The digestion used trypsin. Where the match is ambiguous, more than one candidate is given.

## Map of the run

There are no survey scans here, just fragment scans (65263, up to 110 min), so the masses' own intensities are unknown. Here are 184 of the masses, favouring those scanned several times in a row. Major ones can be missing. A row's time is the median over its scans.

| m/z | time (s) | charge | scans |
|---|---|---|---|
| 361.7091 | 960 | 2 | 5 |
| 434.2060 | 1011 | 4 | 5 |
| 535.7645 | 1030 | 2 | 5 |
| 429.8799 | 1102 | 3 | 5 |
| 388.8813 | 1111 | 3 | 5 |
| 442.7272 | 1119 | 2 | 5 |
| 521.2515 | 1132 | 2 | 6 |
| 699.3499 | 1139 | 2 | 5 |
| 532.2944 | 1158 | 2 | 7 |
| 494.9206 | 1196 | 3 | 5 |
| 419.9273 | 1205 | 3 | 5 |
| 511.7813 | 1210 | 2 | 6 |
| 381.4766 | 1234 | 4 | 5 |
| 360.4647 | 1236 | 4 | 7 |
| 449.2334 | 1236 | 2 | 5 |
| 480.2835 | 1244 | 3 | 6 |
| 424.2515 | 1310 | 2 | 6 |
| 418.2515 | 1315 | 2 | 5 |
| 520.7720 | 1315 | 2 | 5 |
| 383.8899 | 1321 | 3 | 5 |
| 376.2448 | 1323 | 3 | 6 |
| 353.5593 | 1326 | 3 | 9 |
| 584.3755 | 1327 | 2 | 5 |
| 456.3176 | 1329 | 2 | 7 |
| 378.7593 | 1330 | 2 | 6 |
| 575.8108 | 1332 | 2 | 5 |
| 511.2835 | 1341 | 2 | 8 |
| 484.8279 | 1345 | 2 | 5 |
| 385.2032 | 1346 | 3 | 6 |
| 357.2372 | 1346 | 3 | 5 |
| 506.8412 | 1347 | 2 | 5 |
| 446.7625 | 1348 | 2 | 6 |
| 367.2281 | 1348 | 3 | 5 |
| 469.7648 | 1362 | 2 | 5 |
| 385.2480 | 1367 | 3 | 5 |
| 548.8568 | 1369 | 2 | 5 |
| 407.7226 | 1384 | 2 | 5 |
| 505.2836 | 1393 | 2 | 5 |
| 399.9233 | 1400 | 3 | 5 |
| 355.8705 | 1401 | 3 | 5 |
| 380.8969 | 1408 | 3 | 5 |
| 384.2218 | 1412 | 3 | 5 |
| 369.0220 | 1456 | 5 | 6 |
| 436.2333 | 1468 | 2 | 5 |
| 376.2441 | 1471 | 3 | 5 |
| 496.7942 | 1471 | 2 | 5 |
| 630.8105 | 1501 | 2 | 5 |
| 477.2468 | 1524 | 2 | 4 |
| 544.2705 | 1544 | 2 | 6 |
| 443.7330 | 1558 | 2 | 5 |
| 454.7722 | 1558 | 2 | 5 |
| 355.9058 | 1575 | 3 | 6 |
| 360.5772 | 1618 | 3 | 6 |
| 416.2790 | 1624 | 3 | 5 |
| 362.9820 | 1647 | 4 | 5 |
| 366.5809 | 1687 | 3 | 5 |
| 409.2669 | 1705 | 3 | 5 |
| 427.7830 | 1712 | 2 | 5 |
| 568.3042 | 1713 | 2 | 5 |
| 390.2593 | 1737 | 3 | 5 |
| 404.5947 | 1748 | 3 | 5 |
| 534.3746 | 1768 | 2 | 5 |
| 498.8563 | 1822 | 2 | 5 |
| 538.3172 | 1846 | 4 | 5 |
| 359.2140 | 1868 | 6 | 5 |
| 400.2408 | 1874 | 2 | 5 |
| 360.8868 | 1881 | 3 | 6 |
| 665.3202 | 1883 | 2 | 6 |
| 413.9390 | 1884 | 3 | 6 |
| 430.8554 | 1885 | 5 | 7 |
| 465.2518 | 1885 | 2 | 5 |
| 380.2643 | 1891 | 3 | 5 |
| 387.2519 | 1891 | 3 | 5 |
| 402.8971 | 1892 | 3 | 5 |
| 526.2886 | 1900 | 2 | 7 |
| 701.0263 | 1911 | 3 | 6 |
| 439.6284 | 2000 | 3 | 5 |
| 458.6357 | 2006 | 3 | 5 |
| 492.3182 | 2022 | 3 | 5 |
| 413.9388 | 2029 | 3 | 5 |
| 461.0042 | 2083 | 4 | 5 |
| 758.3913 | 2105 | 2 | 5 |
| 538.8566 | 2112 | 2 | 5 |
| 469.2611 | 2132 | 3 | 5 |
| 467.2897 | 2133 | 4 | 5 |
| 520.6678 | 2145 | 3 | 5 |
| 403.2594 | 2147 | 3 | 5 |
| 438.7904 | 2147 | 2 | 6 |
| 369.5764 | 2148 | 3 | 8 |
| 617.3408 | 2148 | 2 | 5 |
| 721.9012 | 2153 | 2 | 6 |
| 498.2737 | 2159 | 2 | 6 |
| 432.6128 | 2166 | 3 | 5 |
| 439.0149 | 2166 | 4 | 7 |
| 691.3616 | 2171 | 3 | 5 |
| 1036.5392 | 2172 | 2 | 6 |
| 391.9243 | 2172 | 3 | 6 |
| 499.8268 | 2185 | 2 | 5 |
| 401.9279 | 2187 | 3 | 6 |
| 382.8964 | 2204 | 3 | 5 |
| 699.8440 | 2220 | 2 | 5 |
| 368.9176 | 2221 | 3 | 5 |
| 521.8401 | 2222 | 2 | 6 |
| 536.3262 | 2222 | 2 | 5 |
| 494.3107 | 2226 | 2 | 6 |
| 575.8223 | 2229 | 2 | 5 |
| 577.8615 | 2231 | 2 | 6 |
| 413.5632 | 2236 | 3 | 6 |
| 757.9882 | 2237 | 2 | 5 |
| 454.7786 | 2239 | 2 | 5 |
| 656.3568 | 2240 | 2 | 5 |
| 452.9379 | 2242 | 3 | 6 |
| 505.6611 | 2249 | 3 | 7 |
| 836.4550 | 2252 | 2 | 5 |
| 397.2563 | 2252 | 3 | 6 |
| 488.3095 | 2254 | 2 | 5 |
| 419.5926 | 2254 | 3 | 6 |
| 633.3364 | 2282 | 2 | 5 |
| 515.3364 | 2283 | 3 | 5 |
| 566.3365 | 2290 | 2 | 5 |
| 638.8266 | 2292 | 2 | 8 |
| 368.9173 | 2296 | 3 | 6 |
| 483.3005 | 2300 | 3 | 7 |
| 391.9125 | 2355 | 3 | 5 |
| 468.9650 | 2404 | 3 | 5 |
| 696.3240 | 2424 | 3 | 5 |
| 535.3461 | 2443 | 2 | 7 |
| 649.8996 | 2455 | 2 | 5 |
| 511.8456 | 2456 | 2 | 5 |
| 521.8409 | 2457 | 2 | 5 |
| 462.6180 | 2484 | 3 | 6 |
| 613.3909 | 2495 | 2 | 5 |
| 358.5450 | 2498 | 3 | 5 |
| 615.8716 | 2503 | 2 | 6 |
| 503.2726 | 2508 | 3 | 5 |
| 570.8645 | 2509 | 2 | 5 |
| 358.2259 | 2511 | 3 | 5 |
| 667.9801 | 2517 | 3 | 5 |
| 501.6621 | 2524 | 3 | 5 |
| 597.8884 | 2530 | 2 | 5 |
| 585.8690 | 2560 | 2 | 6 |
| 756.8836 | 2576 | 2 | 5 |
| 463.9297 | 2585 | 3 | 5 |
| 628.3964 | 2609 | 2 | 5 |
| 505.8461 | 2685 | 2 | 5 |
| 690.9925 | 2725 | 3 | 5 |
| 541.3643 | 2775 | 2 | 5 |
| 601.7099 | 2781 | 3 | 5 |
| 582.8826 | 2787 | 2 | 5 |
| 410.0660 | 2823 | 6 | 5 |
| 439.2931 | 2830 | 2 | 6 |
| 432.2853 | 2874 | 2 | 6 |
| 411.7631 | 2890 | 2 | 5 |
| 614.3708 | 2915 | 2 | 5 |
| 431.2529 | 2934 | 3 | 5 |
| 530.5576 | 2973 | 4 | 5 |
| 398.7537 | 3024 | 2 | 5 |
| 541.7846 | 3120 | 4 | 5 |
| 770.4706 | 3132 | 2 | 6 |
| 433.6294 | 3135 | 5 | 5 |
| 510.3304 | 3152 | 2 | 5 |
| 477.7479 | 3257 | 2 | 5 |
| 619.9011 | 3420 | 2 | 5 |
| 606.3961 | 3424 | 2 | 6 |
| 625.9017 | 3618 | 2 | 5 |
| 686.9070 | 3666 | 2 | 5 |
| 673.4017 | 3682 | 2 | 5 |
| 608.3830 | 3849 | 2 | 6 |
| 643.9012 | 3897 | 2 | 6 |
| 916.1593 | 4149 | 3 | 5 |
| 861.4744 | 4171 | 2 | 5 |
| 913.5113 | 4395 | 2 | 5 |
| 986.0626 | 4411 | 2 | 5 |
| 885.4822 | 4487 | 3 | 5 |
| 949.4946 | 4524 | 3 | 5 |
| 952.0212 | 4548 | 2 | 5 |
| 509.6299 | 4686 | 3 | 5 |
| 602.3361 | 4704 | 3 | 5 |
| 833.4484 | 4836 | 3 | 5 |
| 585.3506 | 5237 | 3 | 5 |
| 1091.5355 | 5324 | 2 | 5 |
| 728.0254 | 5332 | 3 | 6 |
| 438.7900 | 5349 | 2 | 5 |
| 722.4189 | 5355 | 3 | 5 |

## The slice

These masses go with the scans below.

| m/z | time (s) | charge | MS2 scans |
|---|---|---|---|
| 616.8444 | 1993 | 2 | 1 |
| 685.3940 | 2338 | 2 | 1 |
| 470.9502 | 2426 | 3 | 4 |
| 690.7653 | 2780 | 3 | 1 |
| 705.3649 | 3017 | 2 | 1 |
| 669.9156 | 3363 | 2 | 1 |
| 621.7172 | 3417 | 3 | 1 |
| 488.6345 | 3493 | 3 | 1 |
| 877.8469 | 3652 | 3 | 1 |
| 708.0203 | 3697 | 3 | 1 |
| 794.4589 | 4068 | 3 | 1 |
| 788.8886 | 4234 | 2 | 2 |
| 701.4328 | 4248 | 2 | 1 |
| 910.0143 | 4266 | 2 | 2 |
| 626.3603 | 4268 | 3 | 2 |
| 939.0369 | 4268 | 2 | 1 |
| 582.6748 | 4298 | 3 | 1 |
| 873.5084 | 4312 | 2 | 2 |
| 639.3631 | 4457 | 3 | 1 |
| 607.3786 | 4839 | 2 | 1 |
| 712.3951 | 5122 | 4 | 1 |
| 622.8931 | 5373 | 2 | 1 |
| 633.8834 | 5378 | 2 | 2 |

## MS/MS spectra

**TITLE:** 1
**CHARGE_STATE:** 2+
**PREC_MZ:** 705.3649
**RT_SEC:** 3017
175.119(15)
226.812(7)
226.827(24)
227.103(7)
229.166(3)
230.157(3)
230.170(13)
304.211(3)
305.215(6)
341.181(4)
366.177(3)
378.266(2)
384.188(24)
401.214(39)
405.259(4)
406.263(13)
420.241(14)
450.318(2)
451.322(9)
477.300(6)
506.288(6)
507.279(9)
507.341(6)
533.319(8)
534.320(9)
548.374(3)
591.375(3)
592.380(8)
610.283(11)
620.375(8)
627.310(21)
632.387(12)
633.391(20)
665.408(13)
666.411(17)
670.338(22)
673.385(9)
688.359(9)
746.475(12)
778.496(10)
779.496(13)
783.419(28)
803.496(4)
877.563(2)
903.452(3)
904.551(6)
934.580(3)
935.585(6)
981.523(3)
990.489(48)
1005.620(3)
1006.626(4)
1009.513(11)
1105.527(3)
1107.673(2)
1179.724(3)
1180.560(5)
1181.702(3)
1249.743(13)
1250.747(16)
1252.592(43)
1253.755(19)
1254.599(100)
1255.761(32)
Best candidate: [TMTpro]-DSYIPEPER (99%)
Peak labels:
| m/z | ion |
|---|---|
| 175.119 | y1 |
| 305.215 | tag ion |
| 384.188 | y3-NH3 |
| 401.214 | y3 |
| 420.241 | b1 |
| 610.283 | y5-NH3 |
| 627.310 | y5 |
| 670.338 | b3 |
| 783.419 | b4 |
| 903.452 | y7 |
| 981.523 | a6 |
| 990.489 | y8 |
| 1009.513 | b6 |

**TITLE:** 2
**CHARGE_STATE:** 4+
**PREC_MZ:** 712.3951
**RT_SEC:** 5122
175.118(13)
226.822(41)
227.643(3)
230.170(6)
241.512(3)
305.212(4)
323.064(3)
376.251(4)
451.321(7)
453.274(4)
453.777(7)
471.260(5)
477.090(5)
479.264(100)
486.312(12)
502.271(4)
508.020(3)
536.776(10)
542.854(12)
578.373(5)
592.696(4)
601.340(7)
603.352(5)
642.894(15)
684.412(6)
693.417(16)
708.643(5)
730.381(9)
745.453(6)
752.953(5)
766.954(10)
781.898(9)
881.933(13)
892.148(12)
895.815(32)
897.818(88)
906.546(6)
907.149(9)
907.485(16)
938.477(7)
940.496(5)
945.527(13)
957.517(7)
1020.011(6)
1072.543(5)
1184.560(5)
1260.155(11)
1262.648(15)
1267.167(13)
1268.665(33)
Best candidate: [TMTpro]-AK[TMTpro]YIAETFLEDAREVNNVR (99%)
Peak labels:
| m/z | ion |
|---|---|
| 175.118 | y1 |
| 305.212 | tag ion |
| 376.251 | b1 |
| 479.264 | y8++ |
| 486.312 | b3++ |
| 502.271 | y4 |
| 536.776 | y9++ |
| 542.854 | b4++ |
| 578.373 | b5++ |
| 601.340 | y5 |
| 642.894 | b6++ |
| 684.412 | b7-H2O++ |
| 693.417 | b7++ |
| 730.381 | y6 |
| 766.954 | b8++ |
| 781.898 | y13++ |
| 881.933 | y15++ |
| 938.477 | y16++ |
| 940.496 | y8-NH3 |
| 945.527 | b11++ |
| 957.517 | y8 |
| 1020.011 | y17++ |
| 1072.543 | y9 |
| 1184.560 | y10-NH3 |

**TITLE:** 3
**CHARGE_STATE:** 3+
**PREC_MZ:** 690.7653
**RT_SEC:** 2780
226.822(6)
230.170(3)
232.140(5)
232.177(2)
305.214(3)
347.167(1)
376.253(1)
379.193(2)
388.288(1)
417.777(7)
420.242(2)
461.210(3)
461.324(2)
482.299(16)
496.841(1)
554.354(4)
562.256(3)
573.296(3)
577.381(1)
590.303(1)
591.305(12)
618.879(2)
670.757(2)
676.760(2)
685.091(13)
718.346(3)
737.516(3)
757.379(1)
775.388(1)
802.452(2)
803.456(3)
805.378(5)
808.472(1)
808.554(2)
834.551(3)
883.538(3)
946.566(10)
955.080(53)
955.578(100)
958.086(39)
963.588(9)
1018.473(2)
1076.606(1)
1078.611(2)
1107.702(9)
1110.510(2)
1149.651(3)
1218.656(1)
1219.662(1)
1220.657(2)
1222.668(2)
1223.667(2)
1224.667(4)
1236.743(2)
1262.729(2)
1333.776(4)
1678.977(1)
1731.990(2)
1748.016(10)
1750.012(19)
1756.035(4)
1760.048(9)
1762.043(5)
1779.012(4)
Best candidate: [TMTpro]-K[TMTpro]ALADEAGVK[TMTpro]R (99%)
Peak labels:
| m/z | ion |
|---|---|
| 305.214 | tag ion |
| 417.777 | y5++ |
| 461.324 | b3++ |
| 482.299 | y6++ |
| 496.841 | b4++ |
| 554.354 | b5++ |
| 618.879 | b6++ |
| 685.091 | p-NH3+++ |
| 737.516 | b1 |
| 808.554 | b2 |
| 834.551 | y5 |
| 946.566 | y6-NH3 |
| 963.588 | y6 |
| 1078.611 | y7 |
| 1107.702 | b5 |
| 1149.651 | y8 |
| 1236.743 | b6 |
| 1262.729 | y9 |
| 1333.776 | y10 |

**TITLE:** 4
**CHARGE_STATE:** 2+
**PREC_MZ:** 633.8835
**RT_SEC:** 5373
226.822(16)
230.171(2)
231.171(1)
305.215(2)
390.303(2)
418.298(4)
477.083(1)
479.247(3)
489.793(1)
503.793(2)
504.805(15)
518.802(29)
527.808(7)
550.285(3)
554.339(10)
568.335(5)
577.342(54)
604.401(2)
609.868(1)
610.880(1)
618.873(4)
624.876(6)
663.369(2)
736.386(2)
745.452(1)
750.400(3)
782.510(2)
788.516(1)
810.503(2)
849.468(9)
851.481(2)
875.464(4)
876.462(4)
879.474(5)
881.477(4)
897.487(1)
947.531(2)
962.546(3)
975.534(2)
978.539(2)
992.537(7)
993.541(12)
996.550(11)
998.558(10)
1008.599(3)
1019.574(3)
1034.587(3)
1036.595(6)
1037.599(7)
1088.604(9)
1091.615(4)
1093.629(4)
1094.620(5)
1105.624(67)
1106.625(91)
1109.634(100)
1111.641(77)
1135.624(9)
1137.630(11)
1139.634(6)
Best candidate: [TMTpro]-IVSLAPEVL and a sodium ion in place of a proton (+21.982 Da), position not fixed by the fragments (40%)
Peak labels:
| m/z | ion |
|---|---|
| 231.171 | y2 |
| 305.215 | tag ion |
| 390.303 | a1 |
| 418.298 | b1 |
| 479.247 | y4 |
| 550.285 | y5 |
| 604.401 | b3 |
| 624.876 | p-H2O++ |
| 663.369 | y6 |
| 750.400 | y7 |
| 788.516 | b5 |
| 849.468 | y8 |
| 1008.599 | a7 |
| 1036.595 | b7 |
| 1037.599 | b7 isotope |

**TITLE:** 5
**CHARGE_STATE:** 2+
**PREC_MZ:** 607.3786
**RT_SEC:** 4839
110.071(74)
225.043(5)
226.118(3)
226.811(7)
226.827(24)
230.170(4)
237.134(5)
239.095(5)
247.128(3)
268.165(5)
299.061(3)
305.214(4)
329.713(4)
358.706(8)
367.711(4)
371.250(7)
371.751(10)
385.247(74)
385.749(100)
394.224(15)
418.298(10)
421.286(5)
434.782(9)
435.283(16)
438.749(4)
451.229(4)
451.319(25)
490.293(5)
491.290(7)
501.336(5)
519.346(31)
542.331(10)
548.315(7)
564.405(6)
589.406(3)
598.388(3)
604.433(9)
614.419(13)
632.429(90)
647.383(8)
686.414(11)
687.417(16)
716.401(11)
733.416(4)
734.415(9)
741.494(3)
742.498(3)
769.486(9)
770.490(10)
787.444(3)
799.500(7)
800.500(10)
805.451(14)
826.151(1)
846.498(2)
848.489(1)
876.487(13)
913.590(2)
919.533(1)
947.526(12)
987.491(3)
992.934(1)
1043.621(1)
Best candidate: [TMTpro]-LTIHVVDI (60%)
Peak labels:
| m/z | ion |
|---|---|
| 110.071 | immonium H |
| 237.134 | HV internal |
| 247.128 | y2 |
| 305.214 | tag ion |
| 385.247 | b4++ |
| 418.298 | b1 |
| 434.782 | b5++ |
| 451.229 | HVVD internal |
| 501.336 | b2-H2O |
| 519.346 | b2 |
| 604.433 | a3 |
| 614.419 | b3-H2O |
| 632.429 | b3 |
| 741.494 | a4 |
| 769.486 | b4 |

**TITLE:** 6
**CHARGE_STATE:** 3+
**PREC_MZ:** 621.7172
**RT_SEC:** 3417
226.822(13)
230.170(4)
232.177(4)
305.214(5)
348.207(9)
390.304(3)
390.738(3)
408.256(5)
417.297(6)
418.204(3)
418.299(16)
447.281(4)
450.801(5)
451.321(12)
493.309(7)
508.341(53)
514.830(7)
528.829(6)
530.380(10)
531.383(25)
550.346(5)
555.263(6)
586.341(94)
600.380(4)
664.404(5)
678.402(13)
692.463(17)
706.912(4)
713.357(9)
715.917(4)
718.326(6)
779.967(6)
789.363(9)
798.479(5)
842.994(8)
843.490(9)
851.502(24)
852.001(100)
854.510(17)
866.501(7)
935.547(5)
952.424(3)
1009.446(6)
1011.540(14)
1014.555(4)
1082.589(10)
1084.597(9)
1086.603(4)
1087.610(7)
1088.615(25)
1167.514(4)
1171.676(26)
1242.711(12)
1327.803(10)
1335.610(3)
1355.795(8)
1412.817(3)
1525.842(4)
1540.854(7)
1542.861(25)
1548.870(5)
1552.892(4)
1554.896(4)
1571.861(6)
Best candidate: [TMTpro]-RVGPTLGADAIGK[TMTpro] (99%)
Peak labels:
| m/z | ion |
|---|---|
| 305.214 | tag ion |
| 408.256 | b5++ |
| 451.321 | y1 |
| 493.309 | b7++ |
| 508.341 | y2 |
| 528.829 | b8++ |
| 586.341 | b9++ |
| 600.380 | b3-NH3 |
| 678.402 | b11++ |
| 692.463 | y4 |
| 706.912 | b12++ |
| 798.479 | b5-NH3 |
| 935.547 | y7 |
| 1171.676 | b9 |
| 1242.711 | b10 |
| 1327.803 | a11 |
| 1355.795 | b11 |
| 1412.817 | b12 |
Further peaks fit a co-eluting peptide: [TMTpro]-LIPAGTGYAYHQDR (3+, m/z 622.67): y3 418.204, b2 531.383, y4 555.263, y5 718.326, y6 789.363, y7 952.424, y8 1009.446, y10 1167.514, y12 1335.610

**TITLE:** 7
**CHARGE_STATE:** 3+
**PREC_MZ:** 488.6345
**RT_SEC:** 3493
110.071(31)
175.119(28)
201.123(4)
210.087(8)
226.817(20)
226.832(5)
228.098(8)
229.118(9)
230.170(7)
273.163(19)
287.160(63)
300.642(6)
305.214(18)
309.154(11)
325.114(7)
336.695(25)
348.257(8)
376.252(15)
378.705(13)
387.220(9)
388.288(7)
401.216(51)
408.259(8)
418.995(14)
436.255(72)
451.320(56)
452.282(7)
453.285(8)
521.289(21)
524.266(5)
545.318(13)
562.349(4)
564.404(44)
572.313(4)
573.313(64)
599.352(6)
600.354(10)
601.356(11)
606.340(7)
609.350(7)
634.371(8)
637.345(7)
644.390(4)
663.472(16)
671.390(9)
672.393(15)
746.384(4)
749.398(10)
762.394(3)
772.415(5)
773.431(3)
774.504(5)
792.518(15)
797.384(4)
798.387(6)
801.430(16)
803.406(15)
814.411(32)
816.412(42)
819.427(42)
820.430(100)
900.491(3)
Best candidate: [TMTpro]-MHVEVLK[TMTpro] (99%)
Peak labels:
| m/z | ion |
|---|---|
| 110.071 | immonium H |
| 201.123 | VE-CO internal |
| 229.118 | VE internal |
| 287.160 | b2++ |
| 305.214 | tag ion |
| 336.695 | b3++ |
| 401.216 | b4++ |
| 408.259 | a1 |
| 436.255 | b1 |
| 451.320 | y1 |
| 545.318 | a2 |
| 564.404 | y2 |
| 573.313 | b2 |
| 644.390 | a3 |
| 663.472 | y3 |
| 773.431 | a4 |
| 774.504 | y4-H2O |
| 792.518 | y4 |
| 801.430 | b4 |
| 900.491 | b5 |

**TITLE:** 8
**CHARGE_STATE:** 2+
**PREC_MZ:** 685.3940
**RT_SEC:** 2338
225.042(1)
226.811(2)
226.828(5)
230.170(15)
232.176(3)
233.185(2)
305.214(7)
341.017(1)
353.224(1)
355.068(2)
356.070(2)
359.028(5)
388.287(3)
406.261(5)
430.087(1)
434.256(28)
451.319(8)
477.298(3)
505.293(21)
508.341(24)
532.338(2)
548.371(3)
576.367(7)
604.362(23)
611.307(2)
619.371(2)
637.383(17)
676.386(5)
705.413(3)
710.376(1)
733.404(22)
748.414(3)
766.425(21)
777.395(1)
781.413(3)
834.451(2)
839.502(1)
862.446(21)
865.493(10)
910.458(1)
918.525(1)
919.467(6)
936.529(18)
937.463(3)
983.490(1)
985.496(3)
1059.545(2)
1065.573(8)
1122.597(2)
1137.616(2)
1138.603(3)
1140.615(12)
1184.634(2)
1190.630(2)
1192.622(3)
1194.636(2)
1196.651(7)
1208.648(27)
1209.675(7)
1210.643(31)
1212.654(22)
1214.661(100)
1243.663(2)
Best candidate: [TMTpro]-EAVEEGK[TMTpro] (99%)
Peak labels:
| m/z | ion |
|---|---|
| 305.214 | tag ion |
| 406.261 | a1 |
| 434.256 | b1 |
| 451.319 | y1 |
| 477.298 | a2 |
| 505.293 | b2 |
| 508.341 | y2 |
| 576.367 | a3 |
| 604.362 | b3 |
| 619.371 | y3-H2O |
| 637.383 | y3 |
| 676.386 | p-H2O++ |
| 705.413 | a4 |
| 733.404 | b4 |
| 748.414 | y4-H2O |
| 766.425 | y4 |
| 834.451 | a5 |
| 862.446 | b5 |
| 865.493 | y5 |
| 918.525 | y6-H2O |
| 919.467 | b6 |
| 936.529 | y6 |

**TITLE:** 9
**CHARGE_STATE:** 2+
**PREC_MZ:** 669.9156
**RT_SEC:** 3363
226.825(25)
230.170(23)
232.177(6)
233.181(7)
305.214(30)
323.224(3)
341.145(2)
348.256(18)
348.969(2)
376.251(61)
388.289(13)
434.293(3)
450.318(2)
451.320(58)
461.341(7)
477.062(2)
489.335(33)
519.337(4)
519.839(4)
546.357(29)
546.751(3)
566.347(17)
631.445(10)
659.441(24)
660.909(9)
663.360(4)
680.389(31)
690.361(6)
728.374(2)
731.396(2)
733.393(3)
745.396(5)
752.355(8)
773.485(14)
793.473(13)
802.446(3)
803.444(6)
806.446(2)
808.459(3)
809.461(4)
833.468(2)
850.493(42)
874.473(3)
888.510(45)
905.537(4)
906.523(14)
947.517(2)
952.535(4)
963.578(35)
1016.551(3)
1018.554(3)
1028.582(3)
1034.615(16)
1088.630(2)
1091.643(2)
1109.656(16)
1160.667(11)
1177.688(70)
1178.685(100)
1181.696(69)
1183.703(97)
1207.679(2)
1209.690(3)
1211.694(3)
Best candidate: [TMTpro]-ALGLNDK[TMTpro] (99%)
Peak labels:
| m/z | ion |
|---|---|
| 305.214 | tag ion |
| 348.256 | a1 |
| 376.251 | b1 |
| 434.293 | y1-NH3 |
| 451.320 | y1 |
| 461.341 | a2 |
| 489.335 | b2 |
| 546.357 | b3 |
| 566.347 | y2 |
| 631.445 | a4 |
| 659.441 | b4 |
| 660.909 | p-H2O++ |
| 663.360 | y3-NH3 |
| 680.389 | y3 |
| 773.485 | b5 |
| 793.473 | y4 |
| 833.468 | y5-NH3 |
| 850.493 | y5 |
| 888.510 | b6 |
| 963.578 | y6 |

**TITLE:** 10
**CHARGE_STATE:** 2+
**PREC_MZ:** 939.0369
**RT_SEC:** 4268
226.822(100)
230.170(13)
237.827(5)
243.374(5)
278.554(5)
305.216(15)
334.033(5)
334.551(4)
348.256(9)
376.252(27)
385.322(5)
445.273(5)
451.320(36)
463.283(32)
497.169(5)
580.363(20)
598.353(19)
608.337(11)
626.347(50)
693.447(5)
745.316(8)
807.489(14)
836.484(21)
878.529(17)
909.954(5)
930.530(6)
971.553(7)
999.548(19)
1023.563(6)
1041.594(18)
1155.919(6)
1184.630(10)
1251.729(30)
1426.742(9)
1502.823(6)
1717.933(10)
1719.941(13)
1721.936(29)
Best candidate: [TMTpro]-ASYPLYANLEK[TMTpro] (99%)
Peak labels:
| m/z | ion |
|---|---|
| 305.216 | tag ion |
| 348.256 | a1 |
| 376.252 | b1 |
| 445.273 | b2-H2O |
| 451.320 | y1 |
| 463.283 | b2 |
| 580.363 | y2 |
| 598.353 | a3 |
| 608.337 | b3-H2O |
| 626.347 | b3 |
| 693.447 | y3 |
| 807.489 | y4 |
| 836.484 | b5 |
| 878.529 | y5 |
| 930.530 | p-NH3++ |
| 971.553 | a6 |
| 999.548 | b6 |
| 1041.594 | y6 |
| 1184.630 | b8 |
| 1251.729 | y8 |

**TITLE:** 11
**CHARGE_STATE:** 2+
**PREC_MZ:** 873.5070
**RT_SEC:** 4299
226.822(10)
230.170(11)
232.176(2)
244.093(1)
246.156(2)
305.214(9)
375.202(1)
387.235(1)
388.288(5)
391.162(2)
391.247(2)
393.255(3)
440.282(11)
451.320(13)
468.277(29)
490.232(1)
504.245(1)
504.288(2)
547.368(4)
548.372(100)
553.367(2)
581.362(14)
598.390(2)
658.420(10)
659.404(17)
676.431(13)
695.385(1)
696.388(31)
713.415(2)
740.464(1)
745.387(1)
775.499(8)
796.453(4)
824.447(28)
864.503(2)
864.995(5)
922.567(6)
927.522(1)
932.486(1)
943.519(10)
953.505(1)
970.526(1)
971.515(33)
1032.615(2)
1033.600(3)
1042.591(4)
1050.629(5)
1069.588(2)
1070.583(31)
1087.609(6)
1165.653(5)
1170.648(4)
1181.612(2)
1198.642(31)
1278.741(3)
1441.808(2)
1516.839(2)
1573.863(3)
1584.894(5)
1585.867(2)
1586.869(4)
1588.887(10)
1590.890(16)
Best candidate: [TMTpro]-YIDQFVQPK[TMTpro] (99%)
Peak labels:
| m/z | ion |
|---|---|
| 244.093 | DQ internal |
| 305.214 | tag ion |
| 375.202 | QFV internal |
| 391.162 | DQF internal |
| 440.282 | a1 |
| 451.320 | y1 |
| 468.277 | b1 |
| 490.232 | DQFV internal |
| 504.245 | IDQF internal |
| 548.372 | y2 |
| 553.367 | a2 |
| 581.362 | b2 |
| 658.420 | y3-H2O |
| 659.404 | y3-NH3 |
| 676.431 | y3 |
| 696.388 | b3 |
| 775.499 | y4 |
| 796.453 | a4 |
| 824.447 | b4 |
| 864.503 | p-H2O++ |
| 864.995 | p-NH3++ |
| 922.567 | y5 |
| 943.519 | a5 |
| 953.505 | b5-H2O |
| 971.515 | b5 |
| 1033.600 | y6-NH3 |
| 1042.591 | a6 |
| 1050.629 | y6 |
| 1070.583 | b6 |
| 1165.653 | y7 |
| 1170.648 | a7 |
| 1181.612 | b7-NH3 |
| 1198.642 | b7 |
| 1278.741 | y8 |

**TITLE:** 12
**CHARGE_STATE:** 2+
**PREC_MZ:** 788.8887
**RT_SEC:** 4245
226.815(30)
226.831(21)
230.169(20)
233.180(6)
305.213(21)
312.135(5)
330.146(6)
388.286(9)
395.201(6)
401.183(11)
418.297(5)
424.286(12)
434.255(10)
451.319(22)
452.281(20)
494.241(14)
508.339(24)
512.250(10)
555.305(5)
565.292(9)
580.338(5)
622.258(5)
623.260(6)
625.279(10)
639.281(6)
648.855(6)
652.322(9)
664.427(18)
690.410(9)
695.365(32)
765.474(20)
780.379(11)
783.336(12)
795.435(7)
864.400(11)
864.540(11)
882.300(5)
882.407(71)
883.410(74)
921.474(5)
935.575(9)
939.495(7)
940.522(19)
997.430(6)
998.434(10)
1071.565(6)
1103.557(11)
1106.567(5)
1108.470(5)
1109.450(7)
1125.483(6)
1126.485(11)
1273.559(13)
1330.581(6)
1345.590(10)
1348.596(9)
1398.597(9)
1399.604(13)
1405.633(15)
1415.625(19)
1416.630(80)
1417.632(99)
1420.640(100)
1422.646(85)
Best candidate: [TMTpro]-FQDVGSFD[Dehydrated]YGR (85%)
Peak labels:
| m/z | ion |
|---|---|
| 305.213 | tag ion |
| 395.201 | y3 |
| 424.286 | a1 |
| 452.281 | b1 |
| 580.338 | b2 |
| 622.258 | y5-NH3 |
| 639.281 | y5 |
| 695.365 | b3 |
| 780.379 | p-NH3++ |
| 783.336 | y7 |
| 864.400 | y8-H2O |
| 882.407 | y8 |
| 883.410 | y8 isotope |
| 997.430 | y9 |
| 1108.470 | y10-NH3 |
| 1125.483 | y10 |

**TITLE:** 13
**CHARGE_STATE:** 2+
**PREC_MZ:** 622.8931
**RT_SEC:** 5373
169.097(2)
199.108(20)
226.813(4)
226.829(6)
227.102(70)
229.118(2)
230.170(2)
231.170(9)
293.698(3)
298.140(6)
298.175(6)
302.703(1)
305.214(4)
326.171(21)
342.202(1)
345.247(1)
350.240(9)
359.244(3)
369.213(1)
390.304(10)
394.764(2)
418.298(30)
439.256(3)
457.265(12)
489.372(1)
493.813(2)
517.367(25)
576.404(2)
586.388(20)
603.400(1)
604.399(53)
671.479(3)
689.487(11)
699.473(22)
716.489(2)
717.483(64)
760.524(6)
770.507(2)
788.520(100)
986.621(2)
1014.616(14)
Best candidate: [TMTpro]-IVSLAPEVL (99%)
Peak labels:
| m/z | ion |
|---|---|
| 169.097 | AP internal |
| 199.108 | PE-CO internal |
| 227.102 | PE internal |
| 229.118 | EV internal |
| 231.170 | y2 |
| 298.140 | APE internal |
| 305.214 | tag ion |
| 326.171 | PEV internal |
| 342.202 | y3-H2O |
| 369.213 | SLAP internal |
| 390.304 | a1 |
| 418.298 | b1 |
| 439.256 | y4-H2O |
| 457.265 | y4 |
| 489.372 | a2 |
| 517.367 | b2 |
| 576.404 | a3 |
| 586.388 | b3-H2O |
| 604.399 | b3 |
| 689.487 | a4 |
| 699.473 | b4-H2O |
| 717.483 | b4 |
| 760.524 | a5 |
| 770.507 | b5-H2O |
| 788.520 | b5 |
| 986.621 | a7 |
| 1014.616 | b7 |

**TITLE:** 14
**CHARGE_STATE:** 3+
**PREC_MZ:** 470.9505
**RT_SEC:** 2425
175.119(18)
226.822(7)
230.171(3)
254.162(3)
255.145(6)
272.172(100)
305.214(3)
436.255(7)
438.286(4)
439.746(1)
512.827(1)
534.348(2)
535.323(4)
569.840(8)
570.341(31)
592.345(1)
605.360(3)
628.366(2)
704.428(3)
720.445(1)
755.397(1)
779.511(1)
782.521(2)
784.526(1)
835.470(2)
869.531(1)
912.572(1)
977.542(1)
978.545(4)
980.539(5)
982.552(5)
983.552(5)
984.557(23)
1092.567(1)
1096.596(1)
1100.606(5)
Best candidate: [TMTpro]-MVGK[TMTpro]DPR (90%)
Peak labels:
| m/z | ion |
|---|---|
| 175.119 | y1 |
| 254.162 | y2-H2O |
| 255.145 | y2-NH3 |
| 272.172 | y2 |
| 305.214 | tag ion |
| 436.255 | b1 |
| 512.827 | b4++ |
| 535.323 | b2 |
| 570.341 | b5++ |
| 592.345 | b3 |
| 605.360 | GK[TMTpro]D internal |
| 704.428 | VGK[TMTpro]D internal |

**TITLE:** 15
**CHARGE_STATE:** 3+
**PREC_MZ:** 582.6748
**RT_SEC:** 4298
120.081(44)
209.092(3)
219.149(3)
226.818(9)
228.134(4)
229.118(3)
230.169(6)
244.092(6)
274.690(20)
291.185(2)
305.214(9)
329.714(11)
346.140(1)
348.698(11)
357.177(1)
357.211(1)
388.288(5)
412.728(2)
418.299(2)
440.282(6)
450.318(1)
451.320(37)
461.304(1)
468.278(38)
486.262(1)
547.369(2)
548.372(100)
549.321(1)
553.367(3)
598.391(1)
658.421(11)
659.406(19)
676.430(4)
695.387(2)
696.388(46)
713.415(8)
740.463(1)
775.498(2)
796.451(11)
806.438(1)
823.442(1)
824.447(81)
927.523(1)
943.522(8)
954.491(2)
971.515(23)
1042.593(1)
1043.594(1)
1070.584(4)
Same neutral mass as scan 11, in a different charge state and at about the same time. The peaks in common include that scan's b3, b4, b5, b6, y1, y2, y3 and y4.
Best candidate: [TMTpro]-YIDQFVQPK[TMTpro] (99%)
Peak labels:
| m/z | ion |
|---|---|
| 120.081 | immonium F |
| 228.134 | VQ internal |
| 229.118 | ID internal |
| 244.092 | DQ internal |
| 274.690 | y2++ |
| 305.214 | tag ion |
| 357.177 | IDQ internal |
| 440.282 | a1 |
| 451.320 | y1 |
| 468.278 | b1 |
| 548.372 | y2 |
| 553.367 | a2 |
| 658.421 | y3-H2O |
| 659.406 | y3-NH3 |
| 676.430 | y3 |
| 696.388 | b3 |
| 775.498 | y4 |
| 796.451 | a4 |
| 806.438 | b4-H2O |
| 824.447 | b4 |
| 943.522 | a5 |
| 954.491 | b5-NH3 |
| 971.515 | b5 |
| 1042.593 | a6 |
| 1043.594 | a6 isotope |
| 1070.584 | b6 |

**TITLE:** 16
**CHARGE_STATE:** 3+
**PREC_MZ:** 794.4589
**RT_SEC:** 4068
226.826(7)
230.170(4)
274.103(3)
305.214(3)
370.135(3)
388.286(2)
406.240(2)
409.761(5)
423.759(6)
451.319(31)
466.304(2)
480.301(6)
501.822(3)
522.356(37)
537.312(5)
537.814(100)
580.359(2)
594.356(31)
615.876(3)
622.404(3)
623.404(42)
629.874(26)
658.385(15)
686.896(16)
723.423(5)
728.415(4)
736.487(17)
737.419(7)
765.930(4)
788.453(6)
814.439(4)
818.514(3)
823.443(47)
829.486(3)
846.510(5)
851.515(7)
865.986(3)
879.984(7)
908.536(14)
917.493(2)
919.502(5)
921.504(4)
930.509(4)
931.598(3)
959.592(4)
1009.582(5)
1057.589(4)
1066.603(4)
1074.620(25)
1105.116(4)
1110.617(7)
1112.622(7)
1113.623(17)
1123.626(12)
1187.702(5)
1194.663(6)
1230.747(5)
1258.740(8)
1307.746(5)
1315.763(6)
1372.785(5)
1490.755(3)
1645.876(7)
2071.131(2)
Best candidate: [TMTpro]-RGQTVLDLAGGTGDLTAK[TMTpro] (99%)
Peak labels:
| m/z | ion |
|---|---|
| 274.103 | TGD internal |
| 305.214 | tag ion |
| 423.759 | b5++ |
| 451.319 | y1 |
| 480.301 | b6++ |
| 522.356 | y2 |
| 537.814 | b7++ |
| 594.356 | b8++ |
| 623.404 | y3 |
| 629.874 | b9++ |
| 658.385 | b10++ |
| 686.896 | b11++ |
| 728.415 | b12-H2O++ |
| 736.487 | y4 |
| 737.419 | b12++ |
| 765.930 | b13++ |
| 788.453 | p-H2O+++ |
| 814.439 | b14-H2O++ |
| 818.514 | a5 |
| 823.443 | b14++ |
| 829.486 | b5-NH3 |
| 846.510 | b5 |
| 851.515 | y5 |
| 879.984 | b15++ |
| 908.536 | y6 |
| 921.504 | b16-H2O++ |
| 930.509 | b16++ |
| 931.598 | a6 |
| 959.592 | b6 |
| 1009.582 | y7 |
| 1057.589 | b7-NH3 |
| 1066.603 | y8 |
| 1074.620 | b7 |
| 1123.626 | y9 |
| 1187.702 | b8 |
| 1194.663 | y10 |
| 1230.747 | a9 |
| 1258.740 | b9 |
| 1307.746 | y11 |
| 1315.763 | b10 |
| 1372.785 | b11 |
| 1645.876 | b14 |

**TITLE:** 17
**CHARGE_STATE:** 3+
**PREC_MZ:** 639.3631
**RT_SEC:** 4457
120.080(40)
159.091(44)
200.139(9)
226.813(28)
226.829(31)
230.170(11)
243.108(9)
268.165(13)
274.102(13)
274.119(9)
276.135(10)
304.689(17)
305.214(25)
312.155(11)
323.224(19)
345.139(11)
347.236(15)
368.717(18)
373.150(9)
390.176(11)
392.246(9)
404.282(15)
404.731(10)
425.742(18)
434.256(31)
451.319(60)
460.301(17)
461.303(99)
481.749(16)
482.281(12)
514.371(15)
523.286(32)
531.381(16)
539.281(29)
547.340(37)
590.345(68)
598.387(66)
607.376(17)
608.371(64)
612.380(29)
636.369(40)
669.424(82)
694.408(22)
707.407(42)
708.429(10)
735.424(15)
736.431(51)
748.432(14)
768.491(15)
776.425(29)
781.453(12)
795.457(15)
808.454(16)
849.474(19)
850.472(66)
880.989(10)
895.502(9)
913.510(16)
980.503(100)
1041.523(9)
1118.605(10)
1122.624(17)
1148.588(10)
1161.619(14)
Best candidate: [TMTpro]-SMIATGDPAVAFK[TMTpro] (99%)
Peak labels:
| m/z | ion |
|---|---|
| 120.080 | immonium F |
| 268.165 | PAV internal |
| 274.102 | TGD internal |
| 305.214 | tag ion |
| 345.139 | ATGD internal |
| 392.246 | b1 |
| 451.319 | y1 |
| 523.286 | b2 |
| 598.387 | y2 |
| 608.371 | a3 |
| 636.369 | b3 |
| 669.424 | y3 |
| 707.407 | b4 |
| 768.491 | y4 |
| 808.454 | b5 |
| 980.503 | b7 |
| 1148.588 | b9 |

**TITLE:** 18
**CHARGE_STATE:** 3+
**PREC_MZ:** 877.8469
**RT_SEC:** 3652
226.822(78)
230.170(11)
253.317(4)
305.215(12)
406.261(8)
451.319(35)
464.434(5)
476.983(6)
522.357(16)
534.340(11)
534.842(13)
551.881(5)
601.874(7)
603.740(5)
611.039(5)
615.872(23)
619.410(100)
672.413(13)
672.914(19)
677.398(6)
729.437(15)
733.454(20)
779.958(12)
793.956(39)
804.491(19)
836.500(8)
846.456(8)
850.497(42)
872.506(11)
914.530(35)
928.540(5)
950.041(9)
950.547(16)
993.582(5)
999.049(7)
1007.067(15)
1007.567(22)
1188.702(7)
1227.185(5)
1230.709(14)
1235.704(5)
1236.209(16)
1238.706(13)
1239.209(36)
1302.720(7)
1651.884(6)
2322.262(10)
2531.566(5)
Best candidate: [TMTpro]-TTQK[TMTpro]YINELQANPAK[TMTpro] (99%)
Peak labels:
| m/z | ion |
|---|---|
| 305.215 | tag ion |
| 406.261 | b1 |
| 451.319 | y1 |
| 522.357 | y2 |
| 534.340 | b4++ |
| 534.842 | b4++ isotope |
| 615.872 | b5++ |
| 619.410 | y3 |
| 672.413 | b6++ |
| 672.914 | b6++ isotope |
| 729.437 | b7++ |
| 733.454 | y4 |
| 793.956 | b8++ |
| 804.491 | y5 |
| 850.497 | b9++ |
| 914.530 | b10++ |
| 950.041 | b11++ |
| 950.547 | b11++ isotope |
| 1007.067 | b12++ |
| 1007.567 | b12++ isotope |

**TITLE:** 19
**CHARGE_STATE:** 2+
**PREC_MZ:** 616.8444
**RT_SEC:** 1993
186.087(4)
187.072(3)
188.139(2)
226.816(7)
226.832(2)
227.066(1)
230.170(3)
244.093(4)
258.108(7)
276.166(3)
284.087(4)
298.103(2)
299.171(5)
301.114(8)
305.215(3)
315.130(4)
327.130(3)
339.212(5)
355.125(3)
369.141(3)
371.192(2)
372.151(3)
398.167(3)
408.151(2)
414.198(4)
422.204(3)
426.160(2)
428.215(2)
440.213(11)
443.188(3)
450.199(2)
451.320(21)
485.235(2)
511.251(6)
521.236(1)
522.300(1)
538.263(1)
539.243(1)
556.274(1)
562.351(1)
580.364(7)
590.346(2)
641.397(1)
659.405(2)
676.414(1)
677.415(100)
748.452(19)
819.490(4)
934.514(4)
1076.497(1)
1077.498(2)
Best candidate: LGQDAAPEK[TMTpro] (99%)
Peak labels:
| m/z | ion |
|---|---|
| 186.087 | GQ internal |
| 187.072 | DA internal |
| 244.093 | QD internal |
| 258.108 | DAA internal |
| 299.171 | b3 |
| 301.114 | GQD internal |
| 305.215 | tag ion |
| 315.130 | QDA internal |
| 372.151 | GQDA internal |
| 414.198 | b4 |
| 451.320 | y1 |
| 485.235 | b5 |
| 538.263 | b6-H2O |
| 539.243 | b6-NH3 |
| 556.274 | b6 |
| 562.351 | y2-H2O |
| 580.364 | y2 |
| 659.405 | y3-H2O |
| 677.415 | y3 |
| 748.452 | y4 |
| 819.490 | y5 |
| 934.514 | y6 |

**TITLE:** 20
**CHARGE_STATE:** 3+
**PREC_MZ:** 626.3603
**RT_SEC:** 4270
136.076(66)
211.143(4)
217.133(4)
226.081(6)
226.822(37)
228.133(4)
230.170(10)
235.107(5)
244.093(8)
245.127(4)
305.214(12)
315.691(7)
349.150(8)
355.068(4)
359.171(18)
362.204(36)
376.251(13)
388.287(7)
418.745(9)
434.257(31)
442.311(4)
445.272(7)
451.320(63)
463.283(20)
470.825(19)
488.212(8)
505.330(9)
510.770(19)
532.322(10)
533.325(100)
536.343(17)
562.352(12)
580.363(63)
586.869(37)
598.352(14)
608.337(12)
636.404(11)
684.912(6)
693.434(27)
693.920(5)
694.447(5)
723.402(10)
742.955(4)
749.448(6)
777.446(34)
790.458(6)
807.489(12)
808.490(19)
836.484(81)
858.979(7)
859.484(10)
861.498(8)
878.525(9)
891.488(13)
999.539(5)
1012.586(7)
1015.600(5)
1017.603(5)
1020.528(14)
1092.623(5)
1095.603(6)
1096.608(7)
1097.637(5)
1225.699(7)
The same neutral mass as scan 10, in a different charge state and at about the same time. Shared peaks include that scan's b1, b2, b5, b6, y1, y2, y4 and y5.
Best candidate: [TMTpro]-ASYPLYANLEK[TMTpro] (99%)
Peak labels:
| m/z | ion |
|---|---|
| 136.076 | immonium Y |
| 211.143 | PL internal |
| 228.133 | NL internal |
| 235.107 | YA internal |
| 305.214 | tag ion |
| 349.150 | YAN internal |
| 376.251 | b1 |
| 445.272 | b2-H2O |
| 451.320 | y1 |
| 463.283 | b2 |
| 562.352 | y2-H2O |
| 580.363 | y2 |
| 598.352 | a3 |
| 608.337 | b3-H2O |
| 723.402 | b4 |
| 790.458 | y4-NH3 |
| 807.489 | y4 |
| 808.490 | a5 |
| 836.484 | b5 |
| 861.498 | y5-NH3 |
| 878.525 | y5 |
| 999.539 | b6 |

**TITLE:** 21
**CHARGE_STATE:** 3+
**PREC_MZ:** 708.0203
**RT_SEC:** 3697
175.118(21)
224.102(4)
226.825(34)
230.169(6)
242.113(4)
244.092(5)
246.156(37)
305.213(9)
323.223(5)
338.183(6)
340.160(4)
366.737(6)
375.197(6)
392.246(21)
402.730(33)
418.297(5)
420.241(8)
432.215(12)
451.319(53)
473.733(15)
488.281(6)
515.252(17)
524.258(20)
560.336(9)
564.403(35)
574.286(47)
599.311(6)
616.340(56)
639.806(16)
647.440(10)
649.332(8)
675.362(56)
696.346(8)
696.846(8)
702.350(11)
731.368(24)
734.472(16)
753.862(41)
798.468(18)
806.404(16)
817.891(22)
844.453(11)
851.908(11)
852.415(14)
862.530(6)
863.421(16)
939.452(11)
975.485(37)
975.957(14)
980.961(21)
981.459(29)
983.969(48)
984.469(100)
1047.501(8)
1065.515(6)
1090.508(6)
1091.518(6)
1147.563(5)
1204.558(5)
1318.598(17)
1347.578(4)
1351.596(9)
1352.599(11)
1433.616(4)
Best candidate: [TMTpro]-DRLDNNDMIDQLEAR (99%)
Peak labels:
| m/z | ion |
|---|---|
| 175.118 | y1 |
| 244.092 | DQ internal |
| 246.156 | y2 |
| 305.213 | tag ion |
| 375.197 | y3 |
| 392.246 | a1 |
| 402.730 | b4++ |
| 420.241 | b1 |
| 488.281 | y4 |
| 574.286 | b7++ |
| 599.311 | y5-NH3 |
| 616.340 | y5 |
| 639.806 | b8++ |
| 696.346 | b9++ |
| 696.846 | b9++ isotope |
| 702.350 | p-NH3+++ |
| 731.368 | y6 |
| 753.862 | b10++ |
| 817.891 | b11++ |
| 844.453 | y7 |
| 851.908 | y14++ |
| 852.415 | y14++ isotope |
| 975.485 | y8 |
| 1090.508 | y9 |
| 1091.518 | y9 isotope |
| 1147.563 | b7 |
| 1204.558 | y10 |
| 1318.598 | y11 |
| 1433.616 | y12 |
Further peaks fit a co-eluting peptide: [TMTpro]-SPADMGTTMQSM[Oxidation]LK[TMTpro] (3+, m/z 708.03): y1 451.319, b3 560.336, y2 564.403, b4 675.362, y4 798.468, b5 806.404, b6 863.421, b8 1065.515

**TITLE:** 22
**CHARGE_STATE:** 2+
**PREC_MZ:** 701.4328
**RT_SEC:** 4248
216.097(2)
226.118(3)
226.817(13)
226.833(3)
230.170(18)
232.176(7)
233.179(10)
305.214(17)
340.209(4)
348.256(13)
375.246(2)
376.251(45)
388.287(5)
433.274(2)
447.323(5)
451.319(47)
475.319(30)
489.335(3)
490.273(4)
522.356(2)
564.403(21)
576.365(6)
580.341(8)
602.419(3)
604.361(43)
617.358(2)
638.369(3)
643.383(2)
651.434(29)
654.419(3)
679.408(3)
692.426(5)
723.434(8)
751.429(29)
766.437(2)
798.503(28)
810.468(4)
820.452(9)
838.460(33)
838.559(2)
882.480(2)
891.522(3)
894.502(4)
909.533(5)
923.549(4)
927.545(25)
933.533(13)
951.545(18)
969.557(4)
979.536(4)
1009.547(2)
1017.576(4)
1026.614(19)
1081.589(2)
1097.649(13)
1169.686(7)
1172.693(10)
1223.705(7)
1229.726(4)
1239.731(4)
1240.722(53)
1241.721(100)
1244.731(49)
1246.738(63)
Best candidate: [TMTpro]-AVEFSLK[TMTpro] (99%)
Peak labels:
| m/z | ion |
|---|---|
| 305.214 | tag ion |
| 348.256 | a1 |
| 376.251 | b1 |
| 447.323 | a2 |
| 451.319 | y1 |
| 475.319 | b2 |
| 564.403 | y2 |
| 576.365 | a3 |
| 604.361 | b3 |
| 651.434 | y3 |
| 692.426 | p-H2O++ |
| 723.434 | a4 |
| 751.429 | b4 |
| 798.503 | y4 |
| 810.468 | a5 |
| 820.452 | b5-H2O |
| 838.460 | b5 |
| 909.533 | y5-H2O |
| 923.549 | a6 |
| 927.545 | y5 |
| 933.533 | b6-H2O |
| 951.545 | b6 |
| 1026.614 | y6 |

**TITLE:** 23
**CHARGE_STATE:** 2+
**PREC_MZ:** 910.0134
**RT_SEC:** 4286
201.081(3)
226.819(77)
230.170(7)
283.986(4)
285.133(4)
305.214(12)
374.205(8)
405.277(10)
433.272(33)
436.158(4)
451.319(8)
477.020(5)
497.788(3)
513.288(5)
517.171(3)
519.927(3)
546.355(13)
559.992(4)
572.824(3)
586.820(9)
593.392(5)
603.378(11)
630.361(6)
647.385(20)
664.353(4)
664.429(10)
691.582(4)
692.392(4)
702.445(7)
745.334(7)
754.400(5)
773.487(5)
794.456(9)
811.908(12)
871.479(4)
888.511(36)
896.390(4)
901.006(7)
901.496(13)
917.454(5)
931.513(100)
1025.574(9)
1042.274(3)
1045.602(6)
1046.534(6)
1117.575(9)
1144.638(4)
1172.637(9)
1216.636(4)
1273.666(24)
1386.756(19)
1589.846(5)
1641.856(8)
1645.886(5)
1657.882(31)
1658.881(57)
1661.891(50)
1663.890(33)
Best candidate: [TMTpro]-QIGVADHFPLYVR (99%)
Peak labels:
| m/z | ion |
|---|---|
| 285.133 | HF internal |
| 305.214 | tag ion |
| 374.205 | PLY internal |
| 405.277 | a1 |
| 433.272 | b1 |
| 513.288 | b7++ |
| 546.355 | b2 |
| 586.820 | b8++ |
| 603.378 | b3 |
| 630.361 | y5-NH3 |
| 647.385 | y5 |
| 702.445 | b4 |
| 773.487 | b5 |
| 794.456 | y6 |
| 871.479 | b6-NH3 |
| 888.511 | b6 |
| 901.006 | p-H2O++ |
| 901.496 | p-NH3++ |
| 931.513 | y7 |
| 1025.574 | b7 |
| 1046.534 | y8 |
| 1117.575 | y9 |
| 1144.638 | a8 |
| 1172.637 | b8 |
| 1216.636 | y10 |
| 1273.666 | y11 |
| 1386.756 | y12 |

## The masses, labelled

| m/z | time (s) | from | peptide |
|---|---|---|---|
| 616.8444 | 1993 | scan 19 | LGQDAAPEK[TMTpro] |
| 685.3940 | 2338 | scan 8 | [TMTpro]-EAVEEGK[TMTpro] |
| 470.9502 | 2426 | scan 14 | [TMTpro]-MVGK[TMTpro]DPR |
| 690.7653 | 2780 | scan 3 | [TMTpro]-K[TMTpro]ALADEAGVK[TMTpro]R |
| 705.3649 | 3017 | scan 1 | [TMTpro]-DSYIPEPER |
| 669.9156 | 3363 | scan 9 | [TMTpro]-ALGLNDK[TMTpro] |
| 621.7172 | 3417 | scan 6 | [TMTpro]-RVGPTLGADAIGK[TMTpro] |
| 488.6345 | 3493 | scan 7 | [TMTpro]-MHVEVLK[TMTpro] |
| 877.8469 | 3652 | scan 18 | [TMTpro]-TTQK[TMTpro]YINELQANPAK[TMTpro] |
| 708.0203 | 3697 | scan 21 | [TMTpro]-DRLDNNDMIDQLEAR |
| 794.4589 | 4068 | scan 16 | [TMTpro]-RGQTVLDLAGGTGDLTAK[TMTpro] |
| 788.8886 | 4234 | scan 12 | [TMTpro]-FQDVGSFD[Dehydrated]YGR |
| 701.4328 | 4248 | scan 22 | [TMTpro]-AVEFSLK[TMTpro] |
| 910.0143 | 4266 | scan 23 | [TMTpro]-QIGVADHFPLYVR |
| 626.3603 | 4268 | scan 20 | [TMTpro]-ASYPLYANLEK[TMTpro] |
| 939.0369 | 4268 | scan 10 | [TMTpro]-ASYPLYANLEK[TMTpro] |
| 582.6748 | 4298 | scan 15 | [TMTpro]-YIDQFVQPK[TMTpro] |
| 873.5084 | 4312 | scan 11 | [TMTpro]-YIDQFVQPK[TMTpro] |
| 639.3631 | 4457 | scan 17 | [TMTpro]-SMIATGDPAVAFK[TMTpro] |
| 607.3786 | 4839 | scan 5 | [TMTpro]-LTIHVVDI (uncertain) |
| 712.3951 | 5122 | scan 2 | [TMTpro]-AK[TMTpro]YIAETFLEDAREVNNVR |
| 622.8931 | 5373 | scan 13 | [TMTpro]-IVSLAPEVL |
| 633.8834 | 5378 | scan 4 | [TMTpro]-IVSLAPEVL + a sodium ion in place of a proton (+21.982 Da) (site open) (only a guess) |